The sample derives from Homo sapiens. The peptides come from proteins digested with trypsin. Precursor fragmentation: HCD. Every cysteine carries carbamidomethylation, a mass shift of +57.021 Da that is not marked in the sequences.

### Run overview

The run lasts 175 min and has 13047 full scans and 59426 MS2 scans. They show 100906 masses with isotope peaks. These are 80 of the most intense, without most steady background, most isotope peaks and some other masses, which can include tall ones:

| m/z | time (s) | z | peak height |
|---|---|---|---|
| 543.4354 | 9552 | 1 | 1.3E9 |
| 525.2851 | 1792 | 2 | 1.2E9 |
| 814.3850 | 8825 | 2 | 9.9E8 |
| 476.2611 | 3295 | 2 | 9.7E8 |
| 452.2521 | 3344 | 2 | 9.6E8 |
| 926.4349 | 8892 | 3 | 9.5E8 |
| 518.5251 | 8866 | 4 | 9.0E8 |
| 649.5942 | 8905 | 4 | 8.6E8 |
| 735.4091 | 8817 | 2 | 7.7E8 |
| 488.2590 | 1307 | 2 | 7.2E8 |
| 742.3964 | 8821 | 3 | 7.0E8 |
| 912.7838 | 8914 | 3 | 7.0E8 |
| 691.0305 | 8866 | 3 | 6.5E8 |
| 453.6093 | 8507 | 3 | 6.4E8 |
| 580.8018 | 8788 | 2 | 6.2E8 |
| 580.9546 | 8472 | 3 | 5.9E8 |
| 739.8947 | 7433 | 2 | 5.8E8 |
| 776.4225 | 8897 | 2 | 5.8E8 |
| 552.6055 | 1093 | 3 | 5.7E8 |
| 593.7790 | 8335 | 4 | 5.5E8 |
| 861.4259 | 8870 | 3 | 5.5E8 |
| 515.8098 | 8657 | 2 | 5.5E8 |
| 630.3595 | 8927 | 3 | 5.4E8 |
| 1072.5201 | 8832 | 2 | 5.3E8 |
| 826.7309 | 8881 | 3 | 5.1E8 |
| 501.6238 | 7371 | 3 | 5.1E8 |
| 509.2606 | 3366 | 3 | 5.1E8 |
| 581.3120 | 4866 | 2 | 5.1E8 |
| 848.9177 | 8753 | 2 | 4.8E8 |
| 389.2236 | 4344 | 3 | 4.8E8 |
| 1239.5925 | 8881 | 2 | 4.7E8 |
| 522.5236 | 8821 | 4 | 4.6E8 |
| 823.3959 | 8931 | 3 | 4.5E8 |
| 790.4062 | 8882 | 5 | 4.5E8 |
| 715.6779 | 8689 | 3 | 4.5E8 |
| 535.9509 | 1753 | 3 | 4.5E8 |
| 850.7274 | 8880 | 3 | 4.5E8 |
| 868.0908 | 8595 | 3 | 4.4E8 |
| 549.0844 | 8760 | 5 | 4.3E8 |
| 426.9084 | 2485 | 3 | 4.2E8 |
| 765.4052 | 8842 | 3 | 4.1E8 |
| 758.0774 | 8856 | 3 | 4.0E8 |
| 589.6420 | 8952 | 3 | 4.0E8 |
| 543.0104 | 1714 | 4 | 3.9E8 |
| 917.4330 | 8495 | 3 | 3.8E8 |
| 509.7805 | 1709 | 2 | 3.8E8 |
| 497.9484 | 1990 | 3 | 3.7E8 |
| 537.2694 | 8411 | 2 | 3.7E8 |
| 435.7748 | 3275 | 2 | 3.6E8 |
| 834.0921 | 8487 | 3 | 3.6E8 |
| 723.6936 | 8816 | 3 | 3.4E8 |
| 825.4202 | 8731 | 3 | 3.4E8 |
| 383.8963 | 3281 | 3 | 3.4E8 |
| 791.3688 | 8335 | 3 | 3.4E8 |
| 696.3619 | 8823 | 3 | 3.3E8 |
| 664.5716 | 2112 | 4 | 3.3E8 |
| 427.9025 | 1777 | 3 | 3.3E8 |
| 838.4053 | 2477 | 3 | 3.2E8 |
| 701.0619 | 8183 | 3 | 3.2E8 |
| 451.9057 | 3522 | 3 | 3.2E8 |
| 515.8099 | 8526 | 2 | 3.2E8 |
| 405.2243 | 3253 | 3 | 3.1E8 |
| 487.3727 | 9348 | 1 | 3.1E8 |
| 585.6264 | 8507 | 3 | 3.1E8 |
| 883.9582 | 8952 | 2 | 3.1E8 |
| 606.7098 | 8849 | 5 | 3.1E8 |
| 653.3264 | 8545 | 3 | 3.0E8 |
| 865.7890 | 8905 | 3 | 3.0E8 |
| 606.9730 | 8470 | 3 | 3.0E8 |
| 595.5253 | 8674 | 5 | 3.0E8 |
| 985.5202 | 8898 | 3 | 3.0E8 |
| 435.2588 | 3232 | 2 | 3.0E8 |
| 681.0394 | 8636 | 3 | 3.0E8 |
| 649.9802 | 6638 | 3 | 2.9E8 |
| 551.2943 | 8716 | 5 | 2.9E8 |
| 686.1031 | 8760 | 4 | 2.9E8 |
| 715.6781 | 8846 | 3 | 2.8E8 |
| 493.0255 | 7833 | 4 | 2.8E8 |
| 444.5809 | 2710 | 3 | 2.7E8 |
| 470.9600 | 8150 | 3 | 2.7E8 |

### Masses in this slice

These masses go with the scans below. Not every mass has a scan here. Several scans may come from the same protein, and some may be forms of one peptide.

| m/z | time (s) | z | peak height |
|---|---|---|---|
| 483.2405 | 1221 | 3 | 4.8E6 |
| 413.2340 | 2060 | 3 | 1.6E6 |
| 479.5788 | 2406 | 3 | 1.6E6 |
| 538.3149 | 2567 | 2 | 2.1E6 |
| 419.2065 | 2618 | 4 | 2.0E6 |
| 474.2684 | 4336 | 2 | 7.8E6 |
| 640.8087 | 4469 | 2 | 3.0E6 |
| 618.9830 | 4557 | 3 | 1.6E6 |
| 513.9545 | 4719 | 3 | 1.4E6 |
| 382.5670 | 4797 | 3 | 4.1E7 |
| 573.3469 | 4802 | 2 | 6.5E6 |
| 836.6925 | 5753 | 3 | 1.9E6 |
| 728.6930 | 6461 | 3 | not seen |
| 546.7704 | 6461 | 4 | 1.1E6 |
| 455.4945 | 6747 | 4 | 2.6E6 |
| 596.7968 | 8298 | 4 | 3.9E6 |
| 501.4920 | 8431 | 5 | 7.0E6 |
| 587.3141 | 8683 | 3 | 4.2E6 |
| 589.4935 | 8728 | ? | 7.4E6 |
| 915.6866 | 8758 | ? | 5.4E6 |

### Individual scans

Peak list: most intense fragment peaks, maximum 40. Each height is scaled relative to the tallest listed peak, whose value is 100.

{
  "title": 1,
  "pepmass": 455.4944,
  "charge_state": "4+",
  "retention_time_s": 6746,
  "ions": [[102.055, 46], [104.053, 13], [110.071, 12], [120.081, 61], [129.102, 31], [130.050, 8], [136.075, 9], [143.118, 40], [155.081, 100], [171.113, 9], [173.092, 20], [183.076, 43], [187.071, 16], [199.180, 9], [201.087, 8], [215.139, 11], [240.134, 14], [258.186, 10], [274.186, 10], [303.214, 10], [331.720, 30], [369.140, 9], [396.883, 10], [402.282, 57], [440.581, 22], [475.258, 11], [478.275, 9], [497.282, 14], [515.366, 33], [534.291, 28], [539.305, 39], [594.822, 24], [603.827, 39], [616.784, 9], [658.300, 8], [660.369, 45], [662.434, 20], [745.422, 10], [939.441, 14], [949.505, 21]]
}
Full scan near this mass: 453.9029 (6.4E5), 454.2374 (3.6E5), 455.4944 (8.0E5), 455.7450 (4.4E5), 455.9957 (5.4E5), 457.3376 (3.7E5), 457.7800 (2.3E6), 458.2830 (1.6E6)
Peak labels:
102.06: a1
120.08: imm. F
129.10: y1-H2O
143.12: int. GL-CO
171.11: int. GL
173.09: a2
183.08: b2-H2O
187.07: int. EG
201.09: b2
258.19: y4++
303.21: y2
331.72: y5++
369.14: b4-H2O
402.28: y3
440.58: y11+++
475.26: y8++
478.28: y12+++
497.28: y13+++
515.37: y4
539.31: y9++
594.82: y10-H2O++
603.83: y10++
660.37: y11++
662.43: y5
745.42: y13++
949.51: y8
Shortlist:
- EAEGLLEKDGDFLVRK, probability 99%

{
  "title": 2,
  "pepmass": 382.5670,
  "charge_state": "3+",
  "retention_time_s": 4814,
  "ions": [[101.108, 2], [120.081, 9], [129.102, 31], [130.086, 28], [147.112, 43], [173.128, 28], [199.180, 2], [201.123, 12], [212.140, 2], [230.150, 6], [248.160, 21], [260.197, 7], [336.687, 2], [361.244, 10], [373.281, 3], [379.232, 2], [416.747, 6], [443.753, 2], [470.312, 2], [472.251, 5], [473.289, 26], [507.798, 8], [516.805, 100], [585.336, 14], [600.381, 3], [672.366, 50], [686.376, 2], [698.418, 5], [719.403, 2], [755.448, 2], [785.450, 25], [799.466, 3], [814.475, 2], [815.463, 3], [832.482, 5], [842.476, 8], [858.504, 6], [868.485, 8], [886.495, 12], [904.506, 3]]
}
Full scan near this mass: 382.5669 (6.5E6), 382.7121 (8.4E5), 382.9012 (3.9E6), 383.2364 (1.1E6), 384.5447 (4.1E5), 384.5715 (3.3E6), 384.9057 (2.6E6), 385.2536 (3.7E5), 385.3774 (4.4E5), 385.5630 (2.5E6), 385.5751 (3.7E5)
Peak labels:
101.11: imm. K
129.10: y1-H2O
130.09: y1-NH3
147.11: y1
173.13: a2
201.12: b2
230.15: y2-H2O
248.16: y2
361.24: y3
416.75: y7++
472.25: int. LRSD
473.29: y8++
507.80: y9-H2O++
516.81: y9++
719.40: y6
785.45: b7
814.48: y7-H2O
815.46: y7-NH3
832.48: y7
Shortlist:
- ISLLRSDITK, probability 99%

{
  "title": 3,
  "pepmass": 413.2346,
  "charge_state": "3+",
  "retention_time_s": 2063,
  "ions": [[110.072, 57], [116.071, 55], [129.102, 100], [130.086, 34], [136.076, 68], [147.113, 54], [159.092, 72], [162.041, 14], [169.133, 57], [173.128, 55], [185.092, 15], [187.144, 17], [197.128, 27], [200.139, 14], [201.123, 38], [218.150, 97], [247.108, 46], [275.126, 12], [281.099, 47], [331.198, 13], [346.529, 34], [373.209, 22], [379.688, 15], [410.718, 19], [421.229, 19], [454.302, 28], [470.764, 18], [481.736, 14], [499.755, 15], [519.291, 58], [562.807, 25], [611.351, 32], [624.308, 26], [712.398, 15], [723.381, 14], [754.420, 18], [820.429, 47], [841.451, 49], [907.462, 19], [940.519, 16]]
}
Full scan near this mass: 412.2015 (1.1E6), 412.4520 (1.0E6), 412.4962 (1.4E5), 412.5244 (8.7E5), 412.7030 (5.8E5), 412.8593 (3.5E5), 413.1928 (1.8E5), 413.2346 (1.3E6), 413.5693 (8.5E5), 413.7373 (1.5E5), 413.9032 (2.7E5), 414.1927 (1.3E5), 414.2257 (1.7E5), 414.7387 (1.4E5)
Peak labels:
129.10: y1-H2O
130.09: y1-NH3
147.11: y1
173.13: a2
200.14: y2-H2O
201.12: b2
218.15: y2
346.53: y10+++
421.23: y8++
470.76: y9++
519.29: y10++
562.81: y11++
754.42: y7
841.45: y8
940.52: y9
Shortlist:
- ISPVSPRAPDAK, probability 99%

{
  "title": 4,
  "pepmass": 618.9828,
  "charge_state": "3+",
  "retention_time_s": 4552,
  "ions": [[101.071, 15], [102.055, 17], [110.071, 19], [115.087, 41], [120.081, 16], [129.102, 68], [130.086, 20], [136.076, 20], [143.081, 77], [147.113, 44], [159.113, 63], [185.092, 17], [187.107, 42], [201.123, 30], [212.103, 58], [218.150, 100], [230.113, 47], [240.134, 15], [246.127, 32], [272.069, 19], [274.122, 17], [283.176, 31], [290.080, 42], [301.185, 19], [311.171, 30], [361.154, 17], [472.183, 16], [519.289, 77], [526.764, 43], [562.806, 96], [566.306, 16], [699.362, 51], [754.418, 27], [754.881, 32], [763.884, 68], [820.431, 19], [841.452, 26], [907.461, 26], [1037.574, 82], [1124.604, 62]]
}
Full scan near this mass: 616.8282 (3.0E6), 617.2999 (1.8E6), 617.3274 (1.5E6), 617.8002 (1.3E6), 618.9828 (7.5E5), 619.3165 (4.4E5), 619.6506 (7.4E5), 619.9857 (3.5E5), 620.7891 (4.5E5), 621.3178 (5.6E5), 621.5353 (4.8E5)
Against scan 3, the neutral mass is about 617.24 Da heavier. Shared peaks include that scan's y1, y2, y7, y8, y10++ and y11++.
Peak labels:
102.06: imm. E
115.09: a2
129.10: y1-H2O
130.09: y1-NH3
143.08: b2
147.11: y1
159.11: int. SV-CO
185.09: int. SP
187.11: int. SV
201.12: y2-NH3
212.10: b3-H2O
218.15: y2
230.11: b3
246.13: int. CI-CO
272.07: int. EC-H2O
274.12: int. CI
290.08: int. EC
311.17: b4-H2O
361.15: int. CIS
519.29: y10++
562.81: y11++
699.36: y13++
754.42: y7
754.88: y14-H2O++
763.88: y14++
841.45: y8
1037.57: y10
1124.60: y11
Shortlist:
- AASVECISPVSPRAPDAK, probability 99%

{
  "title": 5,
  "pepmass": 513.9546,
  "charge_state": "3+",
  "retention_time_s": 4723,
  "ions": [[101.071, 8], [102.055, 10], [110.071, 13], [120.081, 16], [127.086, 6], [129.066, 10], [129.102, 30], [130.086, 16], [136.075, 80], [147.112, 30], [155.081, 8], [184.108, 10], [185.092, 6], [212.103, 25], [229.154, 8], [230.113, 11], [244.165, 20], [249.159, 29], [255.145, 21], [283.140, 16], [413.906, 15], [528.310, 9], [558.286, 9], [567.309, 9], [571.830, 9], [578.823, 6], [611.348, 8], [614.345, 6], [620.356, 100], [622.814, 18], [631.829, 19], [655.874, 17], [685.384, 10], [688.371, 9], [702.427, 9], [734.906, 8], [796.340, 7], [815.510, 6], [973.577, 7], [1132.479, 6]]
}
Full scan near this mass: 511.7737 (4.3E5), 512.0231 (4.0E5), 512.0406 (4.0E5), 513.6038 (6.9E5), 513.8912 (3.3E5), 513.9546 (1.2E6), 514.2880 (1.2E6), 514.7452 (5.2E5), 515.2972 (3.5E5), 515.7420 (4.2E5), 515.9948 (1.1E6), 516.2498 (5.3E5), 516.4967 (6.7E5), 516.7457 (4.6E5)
Peak labels:
101.07: a2
129.07: b2
129.10: y1-H2O
130.09: y1-NH3
147.11: y1
185.09: int. PS
212.10: b3-H2O
230.11: b3
283.14: b4-H2O
528.31: y10++
571.83: y11++
611.35: y12-H2O++
620.36: y12++
631.83: b14-H2O++
655.87: y13++
685.38: y7-H2O
688.37: b15-H2O++
734.91: y15++
Shortlist:
- AGTAPSPRVDAGLSLK, probability 90%

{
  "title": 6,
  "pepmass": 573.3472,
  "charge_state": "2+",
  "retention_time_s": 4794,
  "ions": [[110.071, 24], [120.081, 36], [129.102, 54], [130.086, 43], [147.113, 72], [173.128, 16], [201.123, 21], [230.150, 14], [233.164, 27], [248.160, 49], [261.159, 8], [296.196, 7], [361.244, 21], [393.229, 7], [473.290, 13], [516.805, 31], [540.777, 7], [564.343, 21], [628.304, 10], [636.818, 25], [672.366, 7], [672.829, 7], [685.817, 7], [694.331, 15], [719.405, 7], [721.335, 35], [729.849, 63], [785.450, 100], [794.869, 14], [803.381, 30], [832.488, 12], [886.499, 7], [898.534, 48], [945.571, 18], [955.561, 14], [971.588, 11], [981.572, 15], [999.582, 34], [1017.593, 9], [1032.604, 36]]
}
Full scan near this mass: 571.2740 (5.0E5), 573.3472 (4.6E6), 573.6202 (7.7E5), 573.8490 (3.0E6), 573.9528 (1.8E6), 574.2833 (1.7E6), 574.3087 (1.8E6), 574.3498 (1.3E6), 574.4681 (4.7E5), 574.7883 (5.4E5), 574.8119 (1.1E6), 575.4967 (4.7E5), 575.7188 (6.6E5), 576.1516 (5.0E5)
The same neutral mass as scan 2, at another charge and at about the same time. Recurring here: scan 2's b7, y1, y2, y3, y6, y7, y8++ and y9++.
Peak labels:
129.10: y1-H2O
130.09: y1-NH3
147.11: y1
173.13: a2
201.12: b2
230.15: y2-H2O
248.16: y2
296.20: b3-H2O
361.24: y3
393.23: b7++
473.29: y8++
516.81: y9++
564.34: parent-H2O++
719.41: y6
785.45: b7
832.49: y7
898.53: b8
945.57: y8
971.59: a9
981.57: b9-H2O
999.58: b9
1032.60: y9
Shortlist:
- ISLLRSDITK, probability 99%

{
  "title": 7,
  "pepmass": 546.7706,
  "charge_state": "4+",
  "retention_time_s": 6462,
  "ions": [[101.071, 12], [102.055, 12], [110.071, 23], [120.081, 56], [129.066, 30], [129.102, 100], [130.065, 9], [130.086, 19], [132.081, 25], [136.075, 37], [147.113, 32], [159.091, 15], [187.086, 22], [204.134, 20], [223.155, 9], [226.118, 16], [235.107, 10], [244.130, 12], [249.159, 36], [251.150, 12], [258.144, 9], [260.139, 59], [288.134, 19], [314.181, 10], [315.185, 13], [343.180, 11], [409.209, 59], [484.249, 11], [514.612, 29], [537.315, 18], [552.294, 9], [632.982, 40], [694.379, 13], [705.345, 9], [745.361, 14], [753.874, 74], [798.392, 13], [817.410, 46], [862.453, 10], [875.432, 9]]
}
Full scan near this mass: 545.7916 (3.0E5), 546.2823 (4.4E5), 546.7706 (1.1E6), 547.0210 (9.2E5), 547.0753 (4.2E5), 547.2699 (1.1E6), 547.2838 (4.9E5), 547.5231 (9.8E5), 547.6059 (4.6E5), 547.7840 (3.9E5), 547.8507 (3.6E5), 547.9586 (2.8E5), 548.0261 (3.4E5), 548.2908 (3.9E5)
Peak labels:
101.07: imm. Q
120.08: imm. F
129.10: y1-H2O
130.09: y1-NH3
147.11: y1
159.09: imm. W
258.14: y2-NH3
260.14: a2
288.13: b2
632.98: y16+++
705.35: y12++
745.36: y13-NH3++
753.87: y13++
875.43: y15++
Shortlist:
- TWFDKPNFNRTNSPGFQK, probability 90%

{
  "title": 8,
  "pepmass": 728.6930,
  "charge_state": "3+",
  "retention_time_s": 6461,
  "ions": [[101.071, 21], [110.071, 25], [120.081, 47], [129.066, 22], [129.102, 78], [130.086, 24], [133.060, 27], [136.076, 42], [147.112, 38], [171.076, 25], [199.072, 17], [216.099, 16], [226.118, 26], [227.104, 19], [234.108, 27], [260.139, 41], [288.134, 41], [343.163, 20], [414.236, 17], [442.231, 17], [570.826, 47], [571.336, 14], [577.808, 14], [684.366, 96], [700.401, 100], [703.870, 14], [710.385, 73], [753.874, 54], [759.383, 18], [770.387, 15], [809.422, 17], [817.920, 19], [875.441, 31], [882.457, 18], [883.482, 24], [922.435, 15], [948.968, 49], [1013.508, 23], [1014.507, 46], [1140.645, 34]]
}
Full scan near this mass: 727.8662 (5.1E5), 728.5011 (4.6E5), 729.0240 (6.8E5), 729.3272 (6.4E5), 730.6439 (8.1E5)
The same neutral mass as scan 7, in a different charge state and at about the same time. The peaks in common include that scan's b2, y1, y13++ and y15++.
Peak labels:
101.07: imm. Q
120.08: imm. F
129.10: y1-H2O
130.09: y1-NH3
147.11: y1
260.14: a2
288.13: b2
753.87: y13++
759.38: y7-H2O
817.92: y14++
875.44: y15++
948.97: y16++
Shortlist:
- TWFDKPNFNRTNSPGFQK, probability 90%

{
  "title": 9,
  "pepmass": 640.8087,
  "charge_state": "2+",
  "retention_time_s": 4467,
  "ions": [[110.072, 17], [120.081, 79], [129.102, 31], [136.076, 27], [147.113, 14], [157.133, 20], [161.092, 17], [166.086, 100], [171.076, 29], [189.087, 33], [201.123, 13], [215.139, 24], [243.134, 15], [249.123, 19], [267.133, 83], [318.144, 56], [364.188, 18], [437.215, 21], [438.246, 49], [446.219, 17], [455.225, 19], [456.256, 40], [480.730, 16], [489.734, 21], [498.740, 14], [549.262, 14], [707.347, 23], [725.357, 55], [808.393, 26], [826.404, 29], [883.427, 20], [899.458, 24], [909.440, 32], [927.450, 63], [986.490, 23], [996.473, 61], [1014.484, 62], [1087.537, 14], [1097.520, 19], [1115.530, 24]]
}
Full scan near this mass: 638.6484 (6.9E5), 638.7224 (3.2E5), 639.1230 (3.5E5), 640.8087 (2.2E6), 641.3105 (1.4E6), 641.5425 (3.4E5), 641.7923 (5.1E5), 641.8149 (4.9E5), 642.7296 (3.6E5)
Peak labels:
120.08: imm. F
161.09: int. TS-CO
166.09: y1
171.08: int. TS-H2O
189.09: int. TS
249.12: y2-H2O
267.13: y2
438.25: b4-H2O
455.23: b9-H2O++
456.26: b4
498.74: b10-H2O++
549.26: b11-H2O++
707.35: b7-H2O
725.36: b7
808.39: b8-H2O
826.40: b8
899.46: a9
909.44: b9-H2O
927.45: b9
986.49: a10
996.47: b10-H2O
1014.48: b10
1087.54: a11
1097.52: b11-H2O
1115.53: b11
Shortlist:
- EGLRPGDTTSTF, probability 99%

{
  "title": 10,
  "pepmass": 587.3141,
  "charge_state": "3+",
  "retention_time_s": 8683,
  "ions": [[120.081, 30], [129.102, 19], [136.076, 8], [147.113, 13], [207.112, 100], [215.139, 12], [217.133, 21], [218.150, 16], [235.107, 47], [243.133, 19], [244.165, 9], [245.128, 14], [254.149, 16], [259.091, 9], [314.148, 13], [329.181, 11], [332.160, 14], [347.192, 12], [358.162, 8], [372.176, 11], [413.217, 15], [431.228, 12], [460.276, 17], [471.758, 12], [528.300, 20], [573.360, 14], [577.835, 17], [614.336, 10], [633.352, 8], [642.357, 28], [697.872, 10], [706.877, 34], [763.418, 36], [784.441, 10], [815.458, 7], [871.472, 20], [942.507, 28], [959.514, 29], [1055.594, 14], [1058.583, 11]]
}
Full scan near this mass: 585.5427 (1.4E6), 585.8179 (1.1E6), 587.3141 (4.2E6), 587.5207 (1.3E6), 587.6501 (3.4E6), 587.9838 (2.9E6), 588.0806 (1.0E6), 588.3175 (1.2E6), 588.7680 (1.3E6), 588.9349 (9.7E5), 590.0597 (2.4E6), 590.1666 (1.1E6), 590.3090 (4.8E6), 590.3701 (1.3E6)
Peak labels:
120.08: imm. F
129.10: y1-H2O
147.11: y1
207.11: a2
215.14: int. LE-CO
235.11: b2
243.13: int. LE
259.09: int. EE
329.18: int. LASG
358.16: int. EEV
372.18: int. LEE
471.76: y9++
528.30: y10++
577.84: y11++
614.34: y5
633.35: y12-H2O++
642.36: y12++
697.87: y13-H2O++
706.88: y13++
763.42: y14++
784.44: y7
871.47: y8
942.51: y9
1055.59: y10
Shortlist:
- SFLEEVLASGLHSRSK, probability 99%

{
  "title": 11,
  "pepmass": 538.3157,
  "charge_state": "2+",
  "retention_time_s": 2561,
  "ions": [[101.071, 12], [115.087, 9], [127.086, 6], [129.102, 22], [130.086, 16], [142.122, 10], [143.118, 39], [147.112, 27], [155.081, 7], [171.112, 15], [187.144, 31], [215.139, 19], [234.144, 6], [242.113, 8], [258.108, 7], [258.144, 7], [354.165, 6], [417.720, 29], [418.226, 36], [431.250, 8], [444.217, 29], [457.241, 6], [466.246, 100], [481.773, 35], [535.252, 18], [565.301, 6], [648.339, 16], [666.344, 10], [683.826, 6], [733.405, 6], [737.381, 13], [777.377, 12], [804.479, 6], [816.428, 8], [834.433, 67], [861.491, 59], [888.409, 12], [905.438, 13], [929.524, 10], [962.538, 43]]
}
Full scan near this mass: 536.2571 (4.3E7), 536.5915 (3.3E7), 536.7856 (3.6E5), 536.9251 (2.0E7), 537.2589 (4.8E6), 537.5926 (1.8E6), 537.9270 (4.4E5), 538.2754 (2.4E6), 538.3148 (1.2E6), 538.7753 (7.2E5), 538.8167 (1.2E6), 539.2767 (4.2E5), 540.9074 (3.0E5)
Peak labels:
129.10: y1-H2O
130.09: y1-NH3
147.11: y1
187.14: a2
215.14: b2
431.25: y8++
481.77: y9++
648.34: b6
804.48: y7
861.49: y8
929.52: b9
962.54: y9
Shortlist:
- ITGGYRLPAK, probability 99%

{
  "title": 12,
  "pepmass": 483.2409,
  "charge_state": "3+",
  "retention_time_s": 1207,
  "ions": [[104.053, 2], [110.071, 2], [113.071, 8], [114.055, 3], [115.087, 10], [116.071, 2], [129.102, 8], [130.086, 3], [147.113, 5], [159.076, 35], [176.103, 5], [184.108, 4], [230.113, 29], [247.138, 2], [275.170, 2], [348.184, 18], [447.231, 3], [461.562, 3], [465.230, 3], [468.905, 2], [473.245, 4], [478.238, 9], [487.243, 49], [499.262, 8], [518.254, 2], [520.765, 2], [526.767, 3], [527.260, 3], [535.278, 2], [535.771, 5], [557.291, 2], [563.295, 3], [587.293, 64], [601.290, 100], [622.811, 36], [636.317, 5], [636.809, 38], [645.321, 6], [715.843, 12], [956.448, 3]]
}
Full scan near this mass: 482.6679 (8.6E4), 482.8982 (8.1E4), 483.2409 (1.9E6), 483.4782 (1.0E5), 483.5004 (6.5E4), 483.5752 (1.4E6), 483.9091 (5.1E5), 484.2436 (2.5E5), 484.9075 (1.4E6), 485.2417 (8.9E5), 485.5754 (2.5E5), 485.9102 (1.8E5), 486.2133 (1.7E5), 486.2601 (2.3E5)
Peak labels: none
Shortlist: unidentified

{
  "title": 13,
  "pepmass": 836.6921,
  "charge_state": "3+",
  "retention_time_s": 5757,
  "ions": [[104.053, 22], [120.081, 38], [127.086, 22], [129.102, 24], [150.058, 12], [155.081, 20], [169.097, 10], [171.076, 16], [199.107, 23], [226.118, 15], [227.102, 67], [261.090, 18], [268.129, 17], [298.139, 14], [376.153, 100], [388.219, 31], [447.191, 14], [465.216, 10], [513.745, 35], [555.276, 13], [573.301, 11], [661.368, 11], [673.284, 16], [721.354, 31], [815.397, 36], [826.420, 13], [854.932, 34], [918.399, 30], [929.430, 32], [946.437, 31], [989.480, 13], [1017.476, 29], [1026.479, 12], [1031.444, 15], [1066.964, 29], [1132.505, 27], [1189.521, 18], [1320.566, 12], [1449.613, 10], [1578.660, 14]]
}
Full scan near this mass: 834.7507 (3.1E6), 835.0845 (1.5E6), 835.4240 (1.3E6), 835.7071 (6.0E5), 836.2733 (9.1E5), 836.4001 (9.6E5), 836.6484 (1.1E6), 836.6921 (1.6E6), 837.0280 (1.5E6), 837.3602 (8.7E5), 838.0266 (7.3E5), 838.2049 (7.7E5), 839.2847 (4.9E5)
Peak labels:
104.05: imm. M
127.09: b2-NH3++
150.06: y1
169.10: int. AP
199.11: int. EP-CO
227.10: int. EP
261.09: y2-H2O
298.14: int. PEA
376.15: y3
447.19: y4
673.28: y6
815.40: b8
918.40: b17++
946.44: b9
989.48: a10
1017.48: b10
1031.44: b19++
1066.96: b20++
1132.51: b11
1189.52: b12
1320.57: b13
1449.61: b14
1578.66: b15
Shortlist:
- RLNEGSSAMAN[Deamidated]GMEEKEPEAPEM, probability 99%

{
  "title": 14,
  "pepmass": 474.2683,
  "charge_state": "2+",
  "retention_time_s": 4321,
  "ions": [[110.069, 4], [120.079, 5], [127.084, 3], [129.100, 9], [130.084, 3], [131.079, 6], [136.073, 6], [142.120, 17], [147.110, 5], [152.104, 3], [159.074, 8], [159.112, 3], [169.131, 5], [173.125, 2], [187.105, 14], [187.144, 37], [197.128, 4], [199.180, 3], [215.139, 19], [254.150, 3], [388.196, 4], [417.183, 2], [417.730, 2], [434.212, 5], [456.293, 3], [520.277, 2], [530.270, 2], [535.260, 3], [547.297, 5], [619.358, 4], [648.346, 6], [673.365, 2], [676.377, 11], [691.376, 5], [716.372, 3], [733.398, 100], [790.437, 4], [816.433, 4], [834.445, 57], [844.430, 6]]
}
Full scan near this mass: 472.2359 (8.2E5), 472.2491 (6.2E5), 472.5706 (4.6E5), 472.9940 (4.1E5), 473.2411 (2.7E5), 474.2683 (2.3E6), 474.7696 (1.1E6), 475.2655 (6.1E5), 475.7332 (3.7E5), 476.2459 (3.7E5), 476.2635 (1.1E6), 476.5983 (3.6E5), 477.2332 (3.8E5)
Relative to scan 11, this peptide measures about 128.09 Da lighter. Shared peaks include scan 11's b2 and b6. Shifted by that mass, divided by the ion's charge: that scan's y7 to 676.38 (y6 here), y8 to 733.40 (y7 here), y9 to 834.45 (y8 here), y9++ to 417.73 (y8++ here).
Peak labels:
136.07: imm. Y
187.11: y2
187.14: a2
197.13: b2-H2O
215.14: b2
254.15: b3-H2O
417.73: y8++
434.21: int. GGYR
456.29: y4
619.36: y5
648.35: b6
676.38: y6
716.37: y7-NH3
733.40: y7
816.43: y8-H2O
834.45: y8
Shortlist:
- ITGGYRLPA, probability 99%

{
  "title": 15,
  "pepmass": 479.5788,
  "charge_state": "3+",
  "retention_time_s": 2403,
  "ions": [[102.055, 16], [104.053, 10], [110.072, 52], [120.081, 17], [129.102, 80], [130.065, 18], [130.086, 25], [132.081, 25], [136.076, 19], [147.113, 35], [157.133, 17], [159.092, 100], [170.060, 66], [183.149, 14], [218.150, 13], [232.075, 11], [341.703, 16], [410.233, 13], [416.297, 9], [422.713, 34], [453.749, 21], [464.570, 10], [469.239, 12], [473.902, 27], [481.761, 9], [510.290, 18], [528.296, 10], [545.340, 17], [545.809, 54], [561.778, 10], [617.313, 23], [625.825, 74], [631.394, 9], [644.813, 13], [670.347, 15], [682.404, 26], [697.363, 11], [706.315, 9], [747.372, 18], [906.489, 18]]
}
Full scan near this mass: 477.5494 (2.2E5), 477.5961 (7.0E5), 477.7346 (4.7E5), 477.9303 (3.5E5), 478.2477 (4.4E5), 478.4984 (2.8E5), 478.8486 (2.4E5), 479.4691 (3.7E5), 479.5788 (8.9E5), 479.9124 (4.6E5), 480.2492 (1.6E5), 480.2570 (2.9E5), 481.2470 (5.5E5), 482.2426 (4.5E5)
Peak labels:
102.06: imm. E
110.07: imm. H
129.10: y1-H2O
130.09: y1-NH3
147.11: y1
159.09: imm. W
232.08: int. CA
341.70: y5++
410.23: y6++
416.30: y3
453.75: y7++
473.90: parent-NH3+++
510.29: y8++
545.34: y4
545.81: y9++
617.31: y10-NH3++
625.83: y10++
682.40: y5
906.49: y7
Shortlist:
- WCALSHHERLK, probability 99%

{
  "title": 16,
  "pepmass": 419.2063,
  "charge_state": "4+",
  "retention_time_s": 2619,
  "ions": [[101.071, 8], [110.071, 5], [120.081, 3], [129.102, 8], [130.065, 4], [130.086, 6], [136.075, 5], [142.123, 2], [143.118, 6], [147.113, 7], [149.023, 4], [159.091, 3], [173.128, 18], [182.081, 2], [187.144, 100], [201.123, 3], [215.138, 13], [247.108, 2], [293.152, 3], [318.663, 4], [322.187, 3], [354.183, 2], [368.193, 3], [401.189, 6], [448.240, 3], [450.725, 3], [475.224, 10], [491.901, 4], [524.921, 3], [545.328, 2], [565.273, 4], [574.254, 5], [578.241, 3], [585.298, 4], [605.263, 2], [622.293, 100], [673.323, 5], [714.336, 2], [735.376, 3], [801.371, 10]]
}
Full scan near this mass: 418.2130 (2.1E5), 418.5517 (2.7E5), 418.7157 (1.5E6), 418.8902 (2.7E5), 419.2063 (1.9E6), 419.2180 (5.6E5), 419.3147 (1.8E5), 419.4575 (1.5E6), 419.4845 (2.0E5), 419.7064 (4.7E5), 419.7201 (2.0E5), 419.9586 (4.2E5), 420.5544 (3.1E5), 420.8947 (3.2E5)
Peak labels:
110.07: imm. H
129.10: y1-H2O
130.09: y1-NH3
147.11: y1
159.09: imm. W
173.13: a2
201.12: b2
293.15: y5++
401.19: y7++
448.24: y4
450.73: y8++
491.90: y12+++
524.92: y13+++
574.25: int. RWCA
585.30: y5
714.34: y6
801.37: y7
Shortlist:
- TVRWCAVSEHEATK, probability 99%

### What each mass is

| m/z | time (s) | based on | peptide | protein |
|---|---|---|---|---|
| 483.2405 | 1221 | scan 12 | unknown | - |
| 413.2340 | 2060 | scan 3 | ISPVSPRAPDAK | SHC3 |
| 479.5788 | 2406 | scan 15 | WCALSHHERLK | TF |
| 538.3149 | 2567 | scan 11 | ITGGYRLPAK | MACROD1 |
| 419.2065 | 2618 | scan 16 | TVRWCAVSEHEATK | TF |
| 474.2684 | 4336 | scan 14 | ITGGYRLPA | MACROD1 |
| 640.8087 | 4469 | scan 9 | EGLRPGDTTSTF | PRKCI |
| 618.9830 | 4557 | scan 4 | AASVECISPVSPRAPDAK | SHC3 |
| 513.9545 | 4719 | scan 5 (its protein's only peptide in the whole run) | AGTAPSPRVDAGLSLK | SOWAHB (rests on one peptide) |
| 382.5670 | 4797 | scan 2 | ISLLRSDITK | MACROD1 |
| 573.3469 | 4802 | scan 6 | ISLLRSDITK | MACROD1 |
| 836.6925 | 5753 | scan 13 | RLNEGSSAMAN[Deamidated]GMEEKEPEAPEM | SEPTIN9 |
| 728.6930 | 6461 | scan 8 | TWFDKPNFNRTNSPGFQK | RBM26 |
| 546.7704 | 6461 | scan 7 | TWFDKPNFNRTNSPGFQK | RBM26 |
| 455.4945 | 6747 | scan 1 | EAEGLLEKDGDFLVRK | SHC3 |
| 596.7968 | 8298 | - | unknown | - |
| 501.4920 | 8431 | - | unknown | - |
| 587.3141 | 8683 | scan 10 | SFLEEVLASGLHSRSK | VPS45 |
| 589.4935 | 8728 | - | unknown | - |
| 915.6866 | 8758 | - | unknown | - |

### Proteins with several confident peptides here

- Scans 1, 3 and 4: 3 peptides of SHC-transforming protein 3 (SHC3, Q92529). These scans cover residues 472-489 and 508-523 of its 594 residues.
- Scans 2, 6, 11 and 14: 3 peptides of ADP-ribose glycohydrolase MACROD1 (MACROD1, Q9BQ69). These scans cover residues 154-163 and 212-221 of its 325 residues.
- Scans 15 and 16: 2 peptides of Serotransferrin (TF, P02787). These scans cover residues 24-37 and 363-373 of its 698 residues.